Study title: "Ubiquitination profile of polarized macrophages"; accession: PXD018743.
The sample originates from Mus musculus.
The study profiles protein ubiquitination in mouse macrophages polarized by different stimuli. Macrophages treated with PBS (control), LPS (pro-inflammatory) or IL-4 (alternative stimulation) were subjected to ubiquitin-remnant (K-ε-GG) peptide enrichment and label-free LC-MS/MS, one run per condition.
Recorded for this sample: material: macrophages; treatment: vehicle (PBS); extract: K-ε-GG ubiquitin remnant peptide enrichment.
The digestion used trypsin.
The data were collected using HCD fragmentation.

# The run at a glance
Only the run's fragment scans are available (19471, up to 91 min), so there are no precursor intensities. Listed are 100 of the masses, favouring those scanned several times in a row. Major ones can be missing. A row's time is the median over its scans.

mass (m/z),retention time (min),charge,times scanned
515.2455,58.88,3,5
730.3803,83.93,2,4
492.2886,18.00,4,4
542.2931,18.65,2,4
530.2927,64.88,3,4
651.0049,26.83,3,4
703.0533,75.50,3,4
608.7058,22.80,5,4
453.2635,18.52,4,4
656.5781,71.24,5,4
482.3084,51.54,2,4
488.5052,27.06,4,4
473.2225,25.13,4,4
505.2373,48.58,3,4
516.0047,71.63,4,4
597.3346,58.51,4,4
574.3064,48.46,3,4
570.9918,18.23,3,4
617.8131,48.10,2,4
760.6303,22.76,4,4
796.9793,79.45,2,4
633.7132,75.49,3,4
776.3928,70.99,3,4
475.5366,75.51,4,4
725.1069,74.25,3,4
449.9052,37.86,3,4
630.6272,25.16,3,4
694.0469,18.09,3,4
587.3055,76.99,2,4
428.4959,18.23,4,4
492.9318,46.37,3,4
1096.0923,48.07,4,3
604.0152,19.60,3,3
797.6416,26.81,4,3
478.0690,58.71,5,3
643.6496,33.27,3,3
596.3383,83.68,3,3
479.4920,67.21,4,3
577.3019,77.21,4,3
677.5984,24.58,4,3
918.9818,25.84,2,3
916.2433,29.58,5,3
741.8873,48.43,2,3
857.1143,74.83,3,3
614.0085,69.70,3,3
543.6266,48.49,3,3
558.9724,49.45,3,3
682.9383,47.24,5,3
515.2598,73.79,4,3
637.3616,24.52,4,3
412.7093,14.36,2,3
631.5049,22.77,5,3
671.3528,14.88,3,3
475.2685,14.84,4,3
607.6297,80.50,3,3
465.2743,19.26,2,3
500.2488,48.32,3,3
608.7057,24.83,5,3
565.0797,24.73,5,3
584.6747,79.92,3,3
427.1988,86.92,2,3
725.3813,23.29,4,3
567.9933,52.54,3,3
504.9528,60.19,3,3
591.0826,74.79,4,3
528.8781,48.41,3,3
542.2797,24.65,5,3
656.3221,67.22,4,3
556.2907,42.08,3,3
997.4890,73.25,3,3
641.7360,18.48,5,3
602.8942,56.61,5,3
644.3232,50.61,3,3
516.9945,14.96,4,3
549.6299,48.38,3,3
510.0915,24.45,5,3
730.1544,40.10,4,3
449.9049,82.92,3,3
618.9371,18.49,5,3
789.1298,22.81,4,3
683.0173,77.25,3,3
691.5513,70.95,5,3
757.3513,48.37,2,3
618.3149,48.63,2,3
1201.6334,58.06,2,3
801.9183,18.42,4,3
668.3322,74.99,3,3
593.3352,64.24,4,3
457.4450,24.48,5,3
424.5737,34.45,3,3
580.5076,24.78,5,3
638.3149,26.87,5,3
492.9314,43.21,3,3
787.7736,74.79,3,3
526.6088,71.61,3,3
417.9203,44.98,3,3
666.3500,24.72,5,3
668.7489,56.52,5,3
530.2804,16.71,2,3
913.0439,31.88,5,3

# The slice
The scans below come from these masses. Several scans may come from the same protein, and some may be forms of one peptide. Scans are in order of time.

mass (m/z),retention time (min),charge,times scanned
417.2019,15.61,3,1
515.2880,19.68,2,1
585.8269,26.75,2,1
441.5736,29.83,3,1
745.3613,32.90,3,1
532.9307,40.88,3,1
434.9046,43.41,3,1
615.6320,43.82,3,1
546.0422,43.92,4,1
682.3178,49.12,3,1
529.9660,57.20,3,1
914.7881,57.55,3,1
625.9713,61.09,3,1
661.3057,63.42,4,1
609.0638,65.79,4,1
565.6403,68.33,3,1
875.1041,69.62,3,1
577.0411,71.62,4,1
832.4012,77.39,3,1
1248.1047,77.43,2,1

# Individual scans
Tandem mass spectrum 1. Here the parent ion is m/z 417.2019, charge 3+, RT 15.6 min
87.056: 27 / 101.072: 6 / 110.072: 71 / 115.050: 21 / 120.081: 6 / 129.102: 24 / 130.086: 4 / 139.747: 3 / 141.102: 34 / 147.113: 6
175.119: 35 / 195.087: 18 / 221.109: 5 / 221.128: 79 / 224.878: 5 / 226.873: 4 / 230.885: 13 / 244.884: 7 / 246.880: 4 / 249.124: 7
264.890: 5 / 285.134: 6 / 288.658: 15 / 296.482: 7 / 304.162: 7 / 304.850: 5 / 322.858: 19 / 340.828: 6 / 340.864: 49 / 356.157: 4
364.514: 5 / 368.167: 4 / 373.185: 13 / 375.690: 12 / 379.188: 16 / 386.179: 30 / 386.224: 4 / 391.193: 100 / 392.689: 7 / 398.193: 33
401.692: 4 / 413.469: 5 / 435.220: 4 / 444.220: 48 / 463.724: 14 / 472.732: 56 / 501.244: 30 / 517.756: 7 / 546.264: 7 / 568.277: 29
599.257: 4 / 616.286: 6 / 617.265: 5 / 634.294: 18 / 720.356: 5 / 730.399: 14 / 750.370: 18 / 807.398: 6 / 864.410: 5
Fragment assignments: y1 175.119, y2 304.162, y3 391.193, y5 720.356, y6 807.398, y7 864.410, y8++ 501.244, b2 249.124, b3 386.179, b6 617.265, y3-H2O 373.185, b3-H2O 368.167, b6-H2O 599.257, a2 221.128, int(HG) 195.087, int(FH) 285.134, H immonium 110.072, F immonium 120.081
Likeliest peptide: TFHGSSK(gg)SER (0.99)
Source protein: DNA excision repair protein ERCC-6-like (Ercc6l, Q8BHK9)

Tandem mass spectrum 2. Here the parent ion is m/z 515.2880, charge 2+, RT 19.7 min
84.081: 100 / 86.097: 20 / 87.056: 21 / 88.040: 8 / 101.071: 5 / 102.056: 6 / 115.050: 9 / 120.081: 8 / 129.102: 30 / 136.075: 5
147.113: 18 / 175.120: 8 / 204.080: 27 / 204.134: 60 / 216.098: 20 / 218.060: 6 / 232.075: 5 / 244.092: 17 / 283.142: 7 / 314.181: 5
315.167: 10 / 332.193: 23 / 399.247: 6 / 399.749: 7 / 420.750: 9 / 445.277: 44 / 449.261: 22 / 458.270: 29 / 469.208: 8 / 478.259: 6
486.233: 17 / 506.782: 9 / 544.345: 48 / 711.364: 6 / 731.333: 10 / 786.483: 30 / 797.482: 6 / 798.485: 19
Fragment assignments: y1 147.113, y2 204.134, y3 332.193, y4 445.277, y5 544.345, y6 786.483, y7++ 458.270, b2 244.092, b3 486.233, y1-H2O 129.102, y3-H2O 314.181, y3-NH3 315.167, y7-H2O++ 449.261, b3-NH3 469.208, a1 87.056, a2 216.098, K-NH3 immonium 84.081, L/I immonium 86.097, Q immonium 101.071, E immonium 102.056
Likeliest peptide: NEK(gg)VLQGK (0.99)
Source protein: DnaJ homolog subfamily C member 10 (Dnajc10, Q9DC23)

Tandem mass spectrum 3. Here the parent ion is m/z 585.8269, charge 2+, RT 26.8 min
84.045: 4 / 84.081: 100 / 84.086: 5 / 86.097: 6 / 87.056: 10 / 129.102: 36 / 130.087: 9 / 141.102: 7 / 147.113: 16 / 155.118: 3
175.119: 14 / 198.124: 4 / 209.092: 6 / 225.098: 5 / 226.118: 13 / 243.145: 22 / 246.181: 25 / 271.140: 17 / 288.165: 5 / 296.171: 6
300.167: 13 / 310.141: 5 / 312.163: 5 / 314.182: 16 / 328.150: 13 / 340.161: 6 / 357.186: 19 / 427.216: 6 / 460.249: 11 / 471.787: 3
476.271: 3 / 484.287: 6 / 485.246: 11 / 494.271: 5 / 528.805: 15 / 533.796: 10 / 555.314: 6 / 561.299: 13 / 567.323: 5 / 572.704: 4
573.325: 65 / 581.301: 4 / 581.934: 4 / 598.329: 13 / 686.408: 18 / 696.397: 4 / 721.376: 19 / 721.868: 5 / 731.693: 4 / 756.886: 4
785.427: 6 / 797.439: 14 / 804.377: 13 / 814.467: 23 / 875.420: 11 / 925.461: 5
Fragment assignments: y1 147.113, y2 246.181, y4 476.271, y5 573.325, y6 686.408, y7 814.467, y8++ 528.805, b2 357.186, b3 485.246, b4 598.329, y1-H2O 129.102, y1-NH3 130.087, y5-H2O 555.314, y7-NH3 797.439, b2-NH3 340.161, b4-NH3 581.301, a1 87.056, int(PTE-H2O) 310.141, int(PTE) 328.150, int(PTEV) 427.216, int(K(gg)QI) 484.287, E-H2O immonium 84.045, K-NH3 immonium 84.081, L/I immonium 86.097
Likeliest peptide: NK(gg)QIPTEVK (0.99)
Source protein: FUN14 domain-containing protein 2 (Fundc2, Q9D6K8)

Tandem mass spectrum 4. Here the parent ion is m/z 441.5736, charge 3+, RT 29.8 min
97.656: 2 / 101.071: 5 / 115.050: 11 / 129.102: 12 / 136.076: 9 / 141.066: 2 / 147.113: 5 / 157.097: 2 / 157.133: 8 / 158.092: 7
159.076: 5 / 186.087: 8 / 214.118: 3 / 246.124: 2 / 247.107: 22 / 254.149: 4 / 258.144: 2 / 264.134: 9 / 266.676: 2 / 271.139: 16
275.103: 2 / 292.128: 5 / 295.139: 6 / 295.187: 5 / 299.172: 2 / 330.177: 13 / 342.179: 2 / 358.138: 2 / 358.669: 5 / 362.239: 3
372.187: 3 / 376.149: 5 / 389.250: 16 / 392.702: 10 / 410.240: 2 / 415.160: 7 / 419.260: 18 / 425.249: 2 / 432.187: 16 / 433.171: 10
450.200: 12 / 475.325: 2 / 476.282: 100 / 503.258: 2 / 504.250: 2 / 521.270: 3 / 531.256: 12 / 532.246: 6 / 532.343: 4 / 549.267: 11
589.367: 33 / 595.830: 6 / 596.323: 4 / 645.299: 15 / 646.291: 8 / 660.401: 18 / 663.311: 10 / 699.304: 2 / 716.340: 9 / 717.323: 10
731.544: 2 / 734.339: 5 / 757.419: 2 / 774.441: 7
Fragment assignments: y1 147.113, y2 389.250, y3 476.282, y4 589.367, y4++ 295.187, y5 660.401, y6 774.441, b2 292.128, b4 450.200, b5 549.267, b6 663.311, b7 734.339, y1-H2O 129.102, y6-NH3 757.419, b2-NH3 275.103, b3-NH3 376.149, b4-H2O 432.187, b4-NH3 433.171, b5-H2O 531.256, b5-NH3 532.246, b6-H2O 645.299, b6-NH3 646.291, b7-H2O 716.340, b7-NH3 717.323, a1 101.071, a2 264.134, a5 521.270, int(TG-H2O) 141.066, int(GV) 157.097, int(NA-CO) 158.092, int(TG) 159.076, int(NA) 186.087, int(VN) 214.118, int(TGV) 258.144, int(GVN) 271.139, int(NAI) 299.172, int(SK(gg)) 330.177, int(GVNA) 342.179, int(TGVN) 372.187, Y immonium 136.076
Likeliest peptide: QYTGVNAISK(gg)K (0.99)
Source protein: Actin-related protein 3 (Actr3, Q99JY9)

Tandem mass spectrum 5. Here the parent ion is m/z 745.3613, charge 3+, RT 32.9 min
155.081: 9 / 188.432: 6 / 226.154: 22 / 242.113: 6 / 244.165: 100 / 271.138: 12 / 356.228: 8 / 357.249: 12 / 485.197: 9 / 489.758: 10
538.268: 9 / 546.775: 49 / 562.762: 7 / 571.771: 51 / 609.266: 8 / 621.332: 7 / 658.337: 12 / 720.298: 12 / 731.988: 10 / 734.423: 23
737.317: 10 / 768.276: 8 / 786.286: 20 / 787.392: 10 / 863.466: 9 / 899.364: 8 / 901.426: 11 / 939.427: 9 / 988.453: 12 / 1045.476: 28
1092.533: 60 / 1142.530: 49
Fragment assignments: y2 244.165, y3 357.249, y6 658.337, y7 787.392, y8 901.426, y9 988.453, y10 1045.476, y11 1142.530, y11++ 571.771, b2 356.228, b5 734.423, b6 863.466, b8 1092.533, b8++ 546.775, b16++ 939.427, y2-H2O 226.154, y11-H2O++ 562.762, b8-NH3++ 538.268, int(PG) 155.081, int(PGS) 242.113, int(PGSNE) 485.197
Likeliest peptide: IK(gg)QHLENDPGSNEDADIPK (0.99)
Source protein: Thioredoxin-like protein 1 (Txnl1, Q8CDN6)

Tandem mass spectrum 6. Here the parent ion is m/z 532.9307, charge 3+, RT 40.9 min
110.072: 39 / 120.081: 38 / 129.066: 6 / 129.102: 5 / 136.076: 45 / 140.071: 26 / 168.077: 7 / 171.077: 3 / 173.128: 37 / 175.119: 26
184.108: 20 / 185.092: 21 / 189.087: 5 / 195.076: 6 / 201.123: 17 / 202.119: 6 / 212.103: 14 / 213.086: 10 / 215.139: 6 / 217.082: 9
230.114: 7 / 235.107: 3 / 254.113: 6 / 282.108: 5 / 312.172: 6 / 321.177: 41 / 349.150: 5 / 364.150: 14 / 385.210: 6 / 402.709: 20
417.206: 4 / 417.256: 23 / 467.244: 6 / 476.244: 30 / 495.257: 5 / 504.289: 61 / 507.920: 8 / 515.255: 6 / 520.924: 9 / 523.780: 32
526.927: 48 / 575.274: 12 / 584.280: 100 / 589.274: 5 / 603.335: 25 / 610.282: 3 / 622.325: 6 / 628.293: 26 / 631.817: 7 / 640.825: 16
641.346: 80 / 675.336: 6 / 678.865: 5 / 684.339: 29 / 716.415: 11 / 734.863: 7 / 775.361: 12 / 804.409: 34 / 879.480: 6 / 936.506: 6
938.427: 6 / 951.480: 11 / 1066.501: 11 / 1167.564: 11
Fragment assignments: y1 175.119, y2 417.256, y3 504.289, y4 641.346, y4++ 321.177, y5 804.409, y5++ 402.709, y6 951.480, y6++ 476.244, y7 1066.501, y8 1167.564, y8++ 584.280, y9++ 640.825, y10++ 684.339, y11++ 734.863, b2 230.114, y4-H2O++ 312.172, y8-H2O++ 575.274, y9-H2O++ 631.817, y10-H2O++ 675.336, b2-H2O 212.103, b2-NH3 213.086, b6-H2O 628.293, b7-H2O 775.361, b8-H2O 938.427, a2 202.119, precursor-H2O+++ 526.927, int(TS-H2O) 171.077, int(SL-CO) 173.128, int(TS) 189.087, int(SL) 201.123, int(LT) 215.139, int(TD) 217.082, int(TDF) 364.150, H immonium 110.072, F immonium 120.081, Y immonium 136.076
Likeliest peptide: QTSLTDFYHSK(gg)R (0.99)
Source protein: Cyclin-dependent kinase inhibitor 1 (Cdkn1a, P39689)

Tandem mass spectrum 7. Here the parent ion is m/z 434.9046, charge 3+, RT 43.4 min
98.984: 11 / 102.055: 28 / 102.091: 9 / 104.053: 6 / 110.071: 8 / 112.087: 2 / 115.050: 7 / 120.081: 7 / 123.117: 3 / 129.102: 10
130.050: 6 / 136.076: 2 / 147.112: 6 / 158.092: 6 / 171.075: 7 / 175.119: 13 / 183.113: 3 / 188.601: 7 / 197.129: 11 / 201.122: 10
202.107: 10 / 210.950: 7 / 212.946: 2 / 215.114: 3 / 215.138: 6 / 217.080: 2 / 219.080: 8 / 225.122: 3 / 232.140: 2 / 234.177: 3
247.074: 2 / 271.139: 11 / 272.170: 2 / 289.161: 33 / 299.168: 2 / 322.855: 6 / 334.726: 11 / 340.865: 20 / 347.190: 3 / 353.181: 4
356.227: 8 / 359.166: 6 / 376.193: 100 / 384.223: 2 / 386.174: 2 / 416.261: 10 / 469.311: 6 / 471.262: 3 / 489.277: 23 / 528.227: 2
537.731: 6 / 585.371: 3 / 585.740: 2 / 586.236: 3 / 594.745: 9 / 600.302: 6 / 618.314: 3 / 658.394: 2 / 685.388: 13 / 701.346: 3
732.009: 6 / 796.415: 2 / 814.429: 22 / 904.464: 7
Fragment assignments: y1 175.119, y2 232.140, y3 289.161, y4 376.193, y4++ 188.601, y5 489.277, y6 618.314, b2 356.227, b3 469.311, b5 685.388, b6 814.429, y1-NH3 158.092, y2-NH3 215.114, y4-NH3 359.166, y5-H2O 471.262, y6-H2O 600.302, b6-H2O 796.415, int(GG) 115.050, int(LS-H2O) 183.113, int(LS) 201.122, int(SE) 217.080, E immonium 102.055, R-NH3 immonium 112.087
Likeliest peptide: LK(gg)LSEELSGGR (0.99)
Source protein: Actin-related protein 3 (Actr3, Q99JY9)

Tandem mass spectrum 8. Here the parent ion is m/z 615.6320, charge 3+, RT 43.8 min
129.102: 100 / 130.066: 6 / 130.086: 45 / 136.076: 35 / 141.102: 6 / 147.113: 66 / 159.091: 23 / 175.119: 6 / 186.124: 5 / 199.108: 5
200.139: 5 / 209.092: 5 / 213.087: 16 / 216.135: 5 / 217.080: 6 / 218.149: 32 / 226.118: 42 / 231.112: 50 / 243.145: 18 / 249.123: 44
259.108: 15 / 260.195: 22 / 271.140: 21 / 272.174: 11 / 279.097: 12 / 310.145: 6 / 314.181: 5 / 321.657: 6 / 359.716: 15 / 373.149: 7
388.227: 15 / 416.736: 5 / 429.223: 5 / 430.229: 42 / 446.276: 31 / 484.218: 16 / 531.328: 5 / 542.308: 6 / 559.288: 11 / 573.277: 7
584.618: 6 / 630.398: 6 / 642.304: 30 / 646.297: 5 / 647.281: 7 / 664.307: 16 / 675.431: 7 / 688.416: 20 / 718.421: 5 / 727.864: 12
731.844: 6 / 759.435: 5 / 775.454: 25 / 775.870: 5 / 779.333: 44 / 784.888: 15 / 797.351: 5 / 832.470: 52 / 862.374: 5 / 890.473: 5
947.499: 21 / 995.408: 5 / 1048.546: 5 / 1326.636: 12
Fragment assignments: y1 147.113, y2 260.195, y3 446.276, y4 688.416, y5 775.454, y5++ 388.227, y6 832.470, y6++ 416.736, y7 947.499, y8 1048.546, y10 1326.636, y11++ 727.864, y12++ 784.888, b6 797.351, y1-H2O 129.102, y1-NH3 130.086, y9-H2O++ 573.277, y12-H2O++ 775.870, b2-H2O 259.108, b3-H2O 373.149, b5-H2O 664.307, b6-H2O 779.333, b8-H2O 995.408, a2 249.123, int(DT) 217.080, int(NK) 243.145, int(YD) 279.097, int(K(gg)W) 429.223, int(K(gg)WI) 542.308, Y immonium 136.076, W immonium 159.091
Likeliest peptide: EFNKYDTDGSK(gg)WIK (0.99)
Source protein: Actin-related protein 3 (Actr3, Q99JY9)

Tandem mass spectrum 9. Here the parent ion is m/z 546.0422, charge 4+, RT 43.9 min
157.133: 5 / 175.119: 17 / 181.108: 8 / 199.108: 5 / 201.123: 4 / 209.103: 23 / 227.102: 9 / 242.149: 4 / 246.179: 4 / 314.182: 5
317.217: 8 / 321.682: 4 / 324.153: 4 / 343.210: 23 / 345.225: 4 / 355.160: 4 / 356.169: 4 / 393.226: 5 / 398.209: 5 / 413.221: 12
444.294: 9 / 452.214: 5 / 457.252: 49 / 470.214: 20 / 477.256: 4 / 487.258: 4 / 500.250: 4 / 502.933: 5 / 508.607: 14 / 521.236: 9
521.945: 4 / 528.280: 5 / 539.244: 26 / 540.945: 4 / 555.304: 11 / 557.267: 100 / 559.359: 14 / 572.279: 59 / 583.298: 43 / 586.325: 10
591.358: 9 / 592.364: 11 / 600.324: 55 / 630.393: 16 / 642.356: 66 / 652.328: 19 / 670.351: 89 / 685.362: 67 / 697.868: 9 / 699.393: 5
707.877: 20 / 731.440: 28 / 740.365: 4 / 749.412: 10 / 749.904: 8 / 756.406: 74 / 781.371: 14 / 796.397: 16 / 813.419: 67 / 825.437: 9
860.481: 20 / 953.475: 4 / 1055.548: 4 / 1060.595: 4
Fragment assignments: y2 246.179, y3 317.217, y4 559.359, y5 630.393, y6 731.440, y7 860.481, y9 1060.595, y12++ 707.877, y13++ 756.406, b4 500.250, b5 557.267, b6 670.351, y10-NH3++ 586.325, b12-H2O++ 652.328, a6 642.356, int(PPE) 324.153, int(PEQ) 355.160, int(PPEQ) 452.214, int(PPEQS) 539.244
Likeliest peptide: DREVGIPPEQSLETAK(gg)AVK (0.98)
Source protein: Actin-related protein 3 (Actr3, Q99JY9)

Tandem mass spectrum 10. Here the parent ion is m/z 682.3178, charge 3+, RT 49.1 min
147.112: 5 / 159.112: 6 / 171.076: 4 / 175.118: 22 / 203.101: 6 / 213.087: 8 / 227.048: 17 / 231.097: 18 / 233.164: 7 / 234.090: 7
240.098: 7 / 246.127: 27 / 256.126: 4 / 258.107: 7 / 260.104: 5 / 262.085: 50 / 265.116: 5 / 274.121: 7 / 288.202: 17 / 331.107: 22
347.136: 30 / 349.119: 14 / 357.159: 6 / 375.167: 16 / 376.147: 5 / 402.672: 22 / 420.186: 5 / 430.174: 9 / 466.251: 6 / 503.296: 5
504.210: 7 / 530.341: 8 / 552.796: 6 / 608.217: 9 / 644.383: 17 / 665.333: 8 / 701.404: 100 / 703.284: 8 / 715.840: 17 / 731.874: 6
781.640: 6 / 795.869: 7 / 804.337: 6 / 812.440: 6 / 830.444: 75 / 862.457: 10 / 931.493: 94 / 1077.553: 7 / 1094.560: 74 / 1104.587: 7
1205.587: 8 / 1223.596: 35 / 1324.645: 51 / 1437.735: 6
Fragment assignments: y1 175.118, y2 288.202, y3 530.341, y4 644.383, y5 701.404, y6 830.444, y7 931.493, y7++ 466.251, y8 1094.560, y9 1223.596, y10 1324.645, y11 1437.735, b2 262.085, b3 349.119, b5 608.217, y6-H2O 812.440, y9-H2O 1205.587, b3-H2O 331.107, b4-H2O 430.174, b6-H2O 703.284, b7-H2O 804.337, a2 234.090, int(TE-CO) 203.101, int(TE-H2O) 213.087, int(TE) 231.097, int(C(cam)I-CO) 246.127, int(VC(cam)) 260.104, int(YT) 265.116, int(C(cam)I) 274.121, int(C(cam)SV) 347.136, int(C(cam)IT-H2O) 357.159, int(C(cam)IT) 375.167, int(C(cam)ITE) 504.210
Likeliest peptide: TC(cam)SVC(cam)ITEYTEGNK(gg)LR (0.99)
Source protein: E3 ubiquitin-protein ligase RLIM (Rlim, Q9WTV7)

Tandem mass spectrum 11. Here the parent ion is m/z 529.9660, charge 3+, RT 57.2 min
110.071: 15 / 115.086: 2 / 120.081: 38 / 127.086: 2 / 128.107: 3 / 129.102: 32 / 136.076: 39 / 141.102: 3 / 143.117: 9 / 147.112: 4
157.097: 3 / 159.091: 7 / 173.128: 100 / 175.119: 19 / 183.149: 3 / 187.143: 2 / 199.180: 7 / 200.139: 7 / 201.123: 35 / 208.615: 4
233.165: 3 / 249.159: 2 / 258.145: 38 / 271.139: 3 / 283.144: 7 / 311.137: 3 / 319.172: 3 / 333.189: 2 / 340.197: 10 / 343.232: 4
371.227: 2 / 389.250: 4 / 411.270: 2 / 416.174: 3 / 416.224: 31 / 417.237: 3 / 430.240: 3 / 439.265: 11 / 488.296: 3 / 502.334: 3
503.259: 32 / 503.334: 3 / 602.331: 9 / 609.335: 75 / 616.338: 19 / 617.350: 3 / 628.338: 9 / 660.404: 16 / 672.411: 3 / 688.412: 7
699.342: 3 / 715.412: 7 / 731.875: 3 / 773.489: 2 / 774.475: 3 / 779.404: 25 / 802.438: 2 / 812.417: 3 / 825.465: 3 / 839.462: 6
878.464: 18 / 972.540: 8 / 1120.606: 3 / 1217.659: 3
Fragment assignments: y1 175.119, y3 319.172, y4 416.224, y4++ 208.615, y5 503.259, y6 616.338, y7 779.404, y8 878.464, y9 1120.606, y10 1217.659, y10++ 609.335, b2 201.123, b3 258.145, b4 371.227, b8 972.540, a2 173.128, a4 343.232, int(PK(gg)) 340.197, int(PK(gg)V) 439.265, int(PK(gg)VY) 602.331, int(PK(gg)VYL) 715.412, Y immonium 136.076
Likeliest peptide: SLGLPK(gg)VYLSPGSR (0.99)
Source protein: Cyclin-dependent kinase inhibitor 1 (Cdkn1a, P39689)

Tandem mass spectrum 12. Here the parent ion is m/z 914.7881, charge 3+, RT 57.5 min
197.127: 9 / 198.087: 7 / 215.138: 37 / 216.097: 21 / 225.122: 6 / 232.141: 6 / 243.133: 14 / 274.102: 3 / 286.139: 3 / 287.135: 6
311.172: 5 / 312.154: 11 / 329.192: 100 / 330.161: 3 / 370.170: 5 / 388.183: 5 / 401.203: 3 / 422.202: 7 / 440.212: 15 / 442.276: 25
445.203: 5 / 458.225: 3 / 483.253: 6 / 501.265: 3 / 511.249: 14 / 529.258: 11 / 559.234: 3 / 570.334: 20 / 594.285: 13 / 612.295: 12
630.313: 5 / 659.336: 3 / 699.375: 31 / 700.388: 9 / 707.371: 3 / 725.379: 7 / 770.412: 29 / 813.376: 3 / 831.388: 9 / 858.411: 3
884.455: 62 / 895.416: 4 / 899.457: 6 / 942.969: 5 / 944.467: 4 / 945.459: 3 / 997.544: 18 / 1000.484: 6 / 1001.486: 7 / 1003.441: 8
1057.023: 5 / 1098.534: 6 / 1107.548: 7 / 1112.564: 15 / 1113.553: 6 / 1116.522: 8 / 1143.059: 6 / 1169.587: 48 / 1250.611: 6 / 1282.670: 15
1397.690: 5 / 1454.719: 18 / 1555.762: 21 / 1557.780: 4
Fragment assignments: y2 232.141, y3 329.192, y4 442.276, y5 570.334, y6 699.375, y7 770.412, y8 884.455, y9 997.544, y10 1112.564, y11 1169.587, y12 1282.670, y13 1397.690, y14 1454.719, y15 1555.762, y16++ 899.457, y17++ 942.969, y18++ 1000.484, y19++ 1057.023, y20++ 1107.548, y21++ 1143.059, y23++ 1250.611, b2 243.133, b3 330.161, b4 458.225, b5 529.258, b8 858.411, y20-H2O++ 1098.534, b2-H2O 225.122, b3-H2O 312.154, b4-H2O 440.212, b5-H2O 511.249, b6-H2O 612.295, b7-H2O 725.379, a2 215.138, a5 501.265, int(SQ-H2O) 198.087, int(SQ) 216.097, int(TGD) 274.102, int(GDL) 286.139, int(SQA) 287.135, int(SQAT) 388.183, int(ATID) 401.203, int(DSK(gg)) 445.203
Likeliest peptide: ELSQATIDSK(gg)TGDLGDINAEQLPGR (0.99)
Source protein: Phospholipase A-2-activating protein (Plaa, P27612)

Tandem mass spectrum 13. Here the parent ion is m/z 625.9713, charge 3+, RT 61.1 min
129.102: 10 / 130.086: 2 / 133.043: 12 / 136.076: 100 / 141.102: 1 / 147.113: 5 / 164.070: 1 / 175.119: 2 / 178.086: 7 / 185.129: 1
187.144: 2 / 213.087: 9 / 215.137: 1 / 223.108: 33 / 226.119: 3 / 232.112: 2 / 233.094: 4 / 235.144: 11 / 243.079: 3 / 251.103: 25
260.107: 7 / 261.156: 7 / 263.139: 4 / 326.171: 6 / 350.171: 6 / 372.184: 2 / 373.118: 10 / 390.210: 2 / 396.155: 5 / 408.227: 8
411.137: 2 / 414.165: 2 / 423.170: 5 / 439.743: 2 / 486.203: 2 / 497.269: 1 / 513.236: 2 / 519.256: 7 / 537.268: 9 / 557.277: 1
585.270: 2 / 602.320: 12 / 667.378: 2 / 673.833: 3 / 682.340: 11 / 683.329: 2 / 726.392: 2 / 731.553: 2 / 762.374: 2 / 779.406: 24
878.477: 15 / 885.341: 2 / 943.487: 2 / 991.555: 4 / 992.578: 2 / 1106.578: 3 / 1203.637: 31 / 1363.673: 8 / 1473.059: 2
Fragment assignments: y1 147.113, y2 261.156, y3 408.227, y4 537.268, y5 779.406, y5++ 390.210, y6 878.477, y6++ 439.743, y7 991.555, y8 1106.578, y9 1203.637, y9++ 602.320, y10 1363.673, y10++ 682.340, b2 251.103, b3 414.165, b4 513.236, b7 885.341, y1-H2O 129.102, y1-NH3 130.086, y4-H2O 519.256, y5-NH3 762.374, y10-NH3++ 673.833, b2-H2O 233.094, b3-H2O 396.155, a2 223.108, int(PD) 213.087, int(VC(cam)-CO) 232.112, int(YV-CO) 235.144, int(VC(cam)) 260.107, int(YV) 263.139, int(PDL) 326.171, int(SYV) 350.171, int(C(cam)PD) 373.118, int(YVC(cam)) 423.170, int(C(cam)PDL) 486.203, int(PDLVK(gg)) 667.378, C(cam) immonium 133.043, Y immonium 136.076
Likeliest peptide: YSYVC(cam)PDLVK(gg)EFNK (0.99)
Source protein: Actin-related protein 3 (Actr3, Q99JY9)

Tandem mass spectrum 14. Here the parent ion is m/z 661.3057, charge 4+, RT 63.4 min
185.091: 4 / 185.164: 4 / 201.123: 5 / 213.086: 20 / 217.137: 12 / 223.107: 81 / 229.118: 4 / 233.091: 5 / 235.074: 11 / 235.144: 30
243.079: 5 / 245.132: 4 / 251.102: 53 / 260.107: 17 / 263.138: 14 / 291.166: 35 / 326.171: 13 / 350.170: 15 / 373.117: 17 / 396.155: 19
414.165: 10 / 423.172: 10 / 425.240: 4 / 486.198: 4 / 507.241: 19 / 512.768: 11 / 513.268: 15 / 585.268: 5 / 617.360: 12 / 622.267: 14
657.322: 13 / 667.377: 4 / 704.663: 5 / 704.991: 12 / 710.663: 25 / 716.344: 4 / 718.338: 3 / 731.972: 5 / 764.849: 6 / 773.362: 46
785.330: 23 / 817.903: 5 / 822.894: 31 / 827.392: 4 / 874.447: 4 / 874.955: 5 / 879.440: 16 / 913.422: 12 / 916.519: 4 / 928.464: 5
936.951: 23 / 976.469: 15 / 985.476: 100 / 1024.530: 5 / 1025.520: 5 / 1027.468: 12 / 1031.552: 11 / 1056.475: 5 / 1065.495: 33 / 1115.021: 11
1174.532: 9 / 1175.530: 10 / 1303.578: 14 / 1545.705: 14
Compared with scan 13, this peptide measures about 766.30 Da heavier. Shared peaks include that scan's b2 and b3. Shifted by that mass: scan 13's y1 to 913.422 (y8 here), y2 to 1027.468 (y9 here), y3 to 1174.532 (y10 here), y4 to 1303.578 (y11 here), y5 to 1545.705 (y12 here).
Fragment assignments: y3 291.166, y5 507.241, y6 622.267, y7 785.330, y8 913.422, y9 1027.468, y10 1174.532, y11 1303.578, y12 1545.705, y12++ 773.362, y13++ 822.894, y14++ 879.440, y15++ 936.951, y16++ 985.476, y16+++ 657.322, y17++ 1065.495, y17+++ 710.663, y18++ 1115.021, b2 251.102, b3 414.165, y12-NH3++ 764.849, y16-H2O++ 976.469, b2-H2O 233.091, b3-H2O 396.155, a2 223.107, int(PD-CO) 185.091, int(DL-CO) 201.123, int(PD) 213.086, int(DL) 229.118, int(YV-CO) 235.144, int(VC(cam)) 260.107, int(YV) 263.138, int(PDL) 326.171, int(SYV) 350.170, int(C(cam)PD) 373.117, int(YVC(cam)) 423.172, int(PDLV) 425.240, int(C(cam)PDL) 486.198, int(PDLVK(gg)) 667.377, y10 13C 1175.530
Likeliest peptide: YSYVC(cam)PDLVK(gg)EFNKYDTDGSK (0.99)
Source protein: Actin-related protein 3 (Actr3, Q99JY9)

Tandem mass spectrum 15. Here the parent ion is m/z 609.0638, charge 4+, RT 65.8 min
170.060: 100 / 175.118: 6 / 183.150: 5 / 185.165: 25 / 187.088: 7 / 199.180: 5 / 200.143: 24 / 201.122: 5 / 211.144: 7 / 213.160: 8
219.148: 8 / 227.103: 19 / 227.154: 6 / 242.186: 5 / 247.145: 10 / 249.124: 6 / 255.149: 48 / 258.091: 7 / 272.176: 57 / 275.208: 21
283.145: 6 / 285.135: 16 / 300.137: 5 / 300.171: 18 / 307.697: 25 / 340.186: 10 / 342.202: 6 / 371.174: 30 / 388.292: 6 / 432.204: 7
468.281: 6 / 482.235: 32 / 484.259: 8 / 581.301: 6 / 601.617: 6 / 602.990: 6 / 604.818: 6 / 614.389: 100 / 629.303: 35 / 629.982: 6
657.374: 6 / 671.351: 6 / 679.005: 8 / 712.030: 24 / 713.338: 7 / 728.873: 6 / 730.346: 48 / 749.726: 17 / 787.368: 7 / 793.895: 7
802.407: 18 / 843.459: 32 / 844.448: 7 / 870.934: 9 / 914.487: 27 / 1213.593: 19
Fragment assignments: y2 275.208, y3 388.292, y5 614.389, y5++ 307.697, y7 843.459, y8 914.487, y13++ 728.873, y14++ 802.407, y15++ 870.934, y16+++ 629.982, y17+++ 679.005, y18+++ 712.030, y19+++ 749.726, b2 300.171, y14-NH3++ 793.895, a2 272.176, int(LV-CO) 185.165, int(LV) 213.160, int(VF-CO) 219.148, int(PE) 227.103, int(LK) 242.186, int(VF) 247.145, int(FH) 285.135, int(PEL) 340.186, int(FFH) 432.204, int(PELK) 468.281
Likeliest peptide: WLVFFHFGKNENANDPELKK (0.99)
Source protein: DnaJ homolog subfamily C member 10 (Dnajc10, Q9DC23)

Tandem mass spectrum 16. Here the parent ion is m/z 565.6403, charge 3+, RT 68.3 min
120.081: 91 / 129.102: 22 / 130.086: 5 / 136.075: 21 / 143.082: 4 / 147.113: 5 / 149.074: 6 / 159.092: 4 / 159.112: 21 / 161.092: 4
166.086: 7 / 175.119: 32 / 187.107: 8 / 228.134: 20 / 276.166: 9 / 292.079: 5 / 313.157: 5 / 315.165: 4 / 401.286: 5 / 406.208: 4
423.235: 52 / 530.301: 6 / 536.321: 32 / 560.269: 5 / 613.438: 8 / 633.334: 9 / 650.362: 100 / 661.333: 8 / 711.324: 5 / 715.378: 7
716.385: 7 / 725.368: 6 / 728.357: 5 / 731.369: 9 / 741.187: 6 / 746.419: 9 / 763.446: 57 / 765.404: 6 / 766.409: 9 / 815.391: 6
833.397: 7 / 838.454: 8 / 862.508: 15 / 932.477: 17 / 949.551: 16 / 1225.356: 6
Fragment assignments: y1 175.119, y2 276.166, y3 423.235, y4 536.321, y5 650.362, y6 763.446, y7 862.508, y8 949.551, b4 560.269, b7 833.397, b8 932.477, y3-NH3 406.208, y5-NH3 633.334, y6-NH3 746.419, b6-H2O 728.357, b7-H2O 815.391, a2 161.092, int(SV-CO) 159.112, int(SV) 187.107, int(LN) 228.134, F immonium 120.081
Likeliest peptide: STK(gg)ESVSVLNLFTR (0.99)
Source protein: Fizzy-related protein homolog (Fzr1, Q9R1K5)

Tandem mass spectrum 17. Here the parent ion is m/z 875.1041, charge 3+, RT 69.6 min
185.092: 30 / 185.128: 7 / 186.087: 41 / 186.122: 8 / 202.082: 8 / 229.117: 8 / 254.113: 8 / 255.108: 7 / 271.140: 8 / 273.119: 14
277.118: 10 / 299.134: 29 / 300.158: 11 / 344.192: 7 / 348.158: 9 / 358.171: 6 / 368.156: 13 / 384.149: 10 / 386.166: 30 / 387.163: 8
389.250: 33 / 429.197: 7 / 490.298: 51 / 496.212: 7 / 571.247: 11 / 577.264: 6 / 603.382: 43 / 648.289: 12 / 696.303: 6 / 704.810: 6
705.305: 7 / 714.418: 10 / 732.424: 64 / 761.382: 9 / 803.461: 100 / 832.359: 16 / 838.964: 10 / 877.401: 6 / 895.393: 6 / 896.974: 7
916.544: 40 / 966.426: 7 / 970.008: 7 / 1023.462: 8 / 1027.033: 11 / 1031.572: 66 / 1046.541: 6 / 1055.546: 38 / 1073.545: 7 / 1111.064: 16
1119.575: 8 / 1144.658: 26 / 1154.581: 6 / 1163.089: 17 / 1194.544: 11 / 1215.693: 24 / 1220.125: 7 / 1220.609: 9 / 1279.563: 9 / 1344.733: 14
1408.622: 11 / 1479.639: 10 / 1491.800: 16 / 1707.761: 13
Fragment assignments: y2 389.250, y3 490.298, y4 603.382, y5 732.424, y6 803.461, y7 916.544, y8 1031.572, y9 1144.658, y10 1215.693, y11 1344.733, y12 1491.800, y14++ 838.964, y16++ 970.008, y17++ 1027.033, y18++ 1055.546, y19++ 1119.575, y20++ 1163.089, b2 185.092, b3 299.134, b4 386.166, b6 571.247, b8 832.359, b12 1279.563, b13 1408.622, b13++ 704.810, b14 1479.639, b16 1707.761, y5-H2O 714.418, y18-H2O++ 1046.541, y19-NH3++ 1111.064, y20-NH3++ 1154.581, b4-H2O 368.156, b5-H2O 496.212, b13-NH3++ 696.303, a3 271.140, a4 358.171, int(AL) 185.128, int(AN) 186.087, int(GK) 186.122, int(NS) 202.082, int(LD) 229.117, int(ANS-H2O) 255.108, int(ANS) 273.119, int(FE) 277.118, int(ALD) 300.158, int(TK(gg)) 344.192, int(FEA) 348.158, int(NSQG) 387.163, int(EALD) 429.197, b13++ 13C 705.305
Likeliest peptide: (ac)-AANSQGNFDGKFEALDLAELTK(gg)K (0.99)
Source protein: FUN14 domain-containing protein 2 (Fundc2, Q9D6K8)

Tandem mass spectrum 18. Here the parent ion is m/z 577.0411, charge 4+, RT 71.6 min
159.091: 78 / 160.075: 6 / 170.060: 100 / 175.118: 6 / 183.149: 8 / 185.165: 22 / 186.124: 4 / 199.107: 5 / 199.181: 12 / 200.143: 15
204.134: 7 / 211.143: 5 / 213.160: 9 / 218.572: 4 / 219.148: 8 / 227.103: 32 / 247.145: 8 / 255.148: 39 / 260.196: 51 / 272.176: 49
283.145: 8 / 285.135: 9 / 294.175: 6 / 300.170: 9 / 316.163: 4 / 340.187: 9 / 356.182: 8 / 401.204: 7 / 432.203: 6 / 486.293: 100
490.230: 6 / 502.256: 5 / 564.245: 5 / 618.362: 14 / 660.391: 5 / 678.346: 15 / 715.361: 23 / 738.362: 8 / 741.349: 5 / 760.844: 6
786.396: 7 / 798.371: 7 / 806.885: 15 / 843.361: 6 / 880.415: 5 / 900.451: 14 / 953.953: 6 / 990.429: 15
Against scan 15, this peptide measures about 128.09 Da lighter. Recurring here: that scan's b2. Moved by the same mass, divided by the ion's charge: scan 15's y3 to 260.196 (y2 here), y5 to 486.293 (y4 here), y7 to 715.361 (y6 here), y8 to 786.396 (y7 here), y14++ to 738.362 (y13++ here).
Fragment assignments: y2 260.196, y4 486.293, y6 715.361, y7 786.396, y8 900.451, y13++ 738.362, y14++ 806.885, y15++ 880.415, y16++ 953.953, b2 300.170, y14-NH3++ 798.371, a2 272.176, int(LV-CO) 185.165, int(GK) 186.124, int(PE-CO) 199.107, int(LV) 213.160, int(VF-CO) 219.148, int(PE) 227.103, int(VF) 247.145, int(FH) 285.135, int(PEL) 340.187, int(FFH) 432.203, W immonium 159.091
Likeliest peptide: WLVFFHFGKNENANDPELK (0.99)
Source protein: DnaJ homolog subfamily C member 10 (Dnajc10, Q9DC23)

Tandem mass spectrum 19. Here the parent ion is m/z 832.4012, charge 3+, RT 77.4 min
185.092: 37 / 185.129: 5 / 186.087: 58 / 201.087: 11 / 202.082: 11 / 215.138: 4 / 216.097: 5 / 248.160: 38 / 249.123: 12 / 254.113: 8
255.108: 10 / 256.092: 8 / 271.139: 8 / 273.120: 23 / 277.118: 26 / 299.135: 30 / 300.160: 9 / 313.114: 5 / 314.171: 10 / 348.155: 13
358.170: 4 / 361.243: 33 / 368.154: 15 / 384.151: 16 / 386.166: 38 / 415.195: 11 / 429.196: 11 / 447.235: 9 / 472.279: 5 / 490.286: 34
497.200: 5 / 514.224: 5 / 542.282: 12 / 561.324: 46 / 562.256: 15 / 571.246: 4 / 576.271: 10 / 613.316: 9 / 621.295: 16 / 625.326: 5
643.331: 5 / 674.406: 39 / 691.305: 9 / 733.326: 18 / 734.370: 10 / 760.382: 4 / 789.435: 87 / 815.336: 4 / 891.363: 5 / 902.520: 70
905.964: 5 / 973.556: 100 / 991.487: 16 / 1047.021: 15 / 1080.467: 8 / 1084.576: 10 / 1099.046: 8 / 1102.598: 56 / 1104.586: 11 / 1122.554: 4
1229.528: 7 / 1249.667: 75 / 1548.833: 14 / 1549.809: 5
Relative to scan 17, this peptide measures about 128.11 Da lighter. Recurring here: that scan's b2, b3, b4 and b6. Shifted by that mass, divided by the ion's charge: that scan's y16++ to 905.964 (y15++ here), y18++ to 991.487 (y17++ here), y20++ to 1099.046 (y19++ here).
Fragment assignments: y2 248.160, y3 361.243, y4 490.286, y5 561.324, y6 674.406, y7 789.435, y8 902.520, y9 973.556, y10 1102.598, y11 1249.667, y13 1548.833, y15++ 905.964, y17++ 991.487, y19++ 1099.046, b2 185.092, b3 299.135, b4 386.166, b5 514.224, b6 571.246, y4-H2O 472.279, y18-NH3++ 1047.021, b4-H2O 368.154, b5-NH3 497.200, b8-NH3 815.336, b11-NH3 1229.528, a3 271.139, a4 358.170, int(AL) 185.129, int(AN) 186.087, int(EA) 201.087, int(NS) 202.082, int(LT) 215.138, int(SQ) 216.097, int(FE-CO) 249.123, int(ANS-H2O) 255.108, int(ANS) 273.120, int(FE) 277.118, int(EAL) 314.171, int(FEA) 348.155, int(DGK(gg)) 415.195, int(EALD) 429.196, int(GK(gg)F) 447.235
Likeliest peptide: (ac)-AANSQGNFDGK(gg)FEALDLAELTK (0.90)
Source protein: FUN14 domain-containing protein 2 (Fundc2, Q9D6K8)

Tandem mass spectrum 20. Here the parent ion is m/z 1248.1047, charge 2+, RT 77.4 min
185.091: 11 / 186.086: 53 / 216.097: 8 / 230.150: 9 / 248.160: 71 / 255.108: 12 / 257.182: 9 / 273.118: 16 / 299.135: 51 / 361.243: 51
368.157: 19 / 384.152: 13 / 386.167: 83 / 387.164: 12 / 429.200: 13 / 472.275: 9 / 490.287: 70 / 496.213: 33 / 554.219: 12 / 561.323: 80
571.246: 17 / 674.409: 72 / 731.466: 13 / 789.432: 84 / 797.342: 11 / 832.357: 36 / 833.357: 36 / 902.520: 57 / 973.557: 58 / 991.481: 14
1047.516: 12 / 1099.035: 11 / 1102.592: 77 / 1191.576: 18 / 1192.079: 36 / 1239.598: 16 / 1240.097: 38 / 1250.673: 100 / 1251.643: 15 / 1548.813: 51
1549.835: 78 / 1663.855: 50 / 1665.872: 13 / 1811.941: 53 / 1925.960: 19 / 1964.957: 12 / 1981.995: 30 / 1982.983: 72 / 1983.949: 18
The same neutral mass as scan 19, at another charge and at about the same time. The peaks in common include scan 19's y6, y7, y8, y9, y10, y13, y17++ and y19++.
Fragment assignments: y2 248.160, y3 361.243, y4 490.287, y5 561.323, y6 674.409, y7 789.432, y8 902.520, y9 973.557, y10 1102.592, y13 1548.813, y14 1663.855, y17 1981.995, y17++ 991.481, y19++ 1099.035, y21++ 1191.576, b2 185.091, b3 299.135, b4 386.167, b6 571.246, b8 832.357, b14++ 797.342, y2-H2O 230.150, y4-H2O 472.275, y17-NH3 1964.957, b4-H2O 368.157, b5-H2O 496.213, b6-NH3 554.219, precursor-NH3++ 1239.598, int(AN) 186.086, int(SQ) 216.097, int(ANS-H2O) 255.108, int(ANS) 273.118, int(NSQG) 387.164, int(EALD) 429.200, b8 13C 833.357, y21++ 13C 1192.079, precursor-NH3++ 13C 1240.097
Likeliest peptide: (ac)-AANSQGNFDGK(gg)FEALDLAELTK (0.99)
Source protein: FUN14 domain-containing protein 2 (Fundc2, Q9D6K8)

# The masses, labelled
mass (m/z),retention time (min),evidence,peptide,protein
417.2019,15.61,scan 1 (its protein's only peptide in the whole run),TFHGSSK(gg)SER,Ercc6l (rests on one peptide)
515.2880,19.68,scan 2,NEK(gg)VLQGK,Dnajc10
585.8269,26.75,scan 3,NK(gg)QIPTEVK,Fundc2
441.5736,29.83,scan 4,QYTGVNAISK(gg)K,Actr3
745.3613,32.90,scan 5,IK(gg)QHLENDPGSNEDADIPK,Txnl1
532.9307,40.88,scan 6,QTSLTDFYHSK(gg)R,Cdkn1a
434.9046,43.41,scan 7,LK(gg)LSEELSGGR,Actr3
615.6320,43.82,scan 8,EFNKYDTDGSK(gg)WIK,Actr3
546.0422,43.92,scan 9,DREVGIPPEQSLETAK(gg)AVK,Actr3
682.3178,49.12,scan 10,TC(cam)SVC(cam)ITEYTEGNK(gg)LR,Rlim
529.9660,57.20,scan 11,SLGLPK(gg)VYLSPGSR,Cdkn1a
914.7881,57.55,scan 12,ELSQATIDSK(gg)TGDLGDINAEQLPGR,Plaa
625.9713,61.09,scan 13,YSYVC(cam)PDLVK(gg)EFNK,Actr3
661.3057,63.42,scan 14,YSYVC(cam)PDLVK(gg)EFNKYDTDGSK,Actr3
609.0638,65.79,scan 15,WLVFFHFGKNENANDPELKK,Dnajc10
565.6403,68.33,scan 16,STK(gg)ESVSVLNLFTR,Fzr1
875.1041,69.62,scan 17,(ac)-AANSQGNFDGKFEALDLAELTK(gg)K,Fundc2
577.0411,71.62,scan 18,WLVFFHFGKNENANDPELK,Dnajc10
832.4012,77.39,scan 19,(ac)-AANSQGNFDGK(gg)FEALDLAELTK,Fundc2
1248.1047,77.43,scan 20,(ac)-AANSQGNFDGK(gg)FEALDLAELTK,Fundc2

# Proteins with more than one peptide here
- Scans 2, 15 and 18: 3 peptides of DnaJ homolog subfamily C member 10 (Dnajc10, Q9DC23). These scans cover residues 367-386 and 681-688 of its 793 residues.
- Scans 3, 17, 19 and 20: 3 peptides of FUN14 domain-containing protein 2 (Fundc2, Q9D6K8). These scans cover residues 2-24 and 113-121 of its 151 residues.
- Scans 4, 7, 8, 9, 13 and 14: 6 peptides of Actin-related protein 3 (Actr3, Q99JY9). These scans cover residues 210-228, 231-265 and 347-357 of its 418 residues.
- Scans 6 and 11: 2 peptides of Cyclin-dependent kinase inhibitor 1 (Cdkn1a, P39689). These scans cover residues 69-82 and 139-150 of its 159 residues.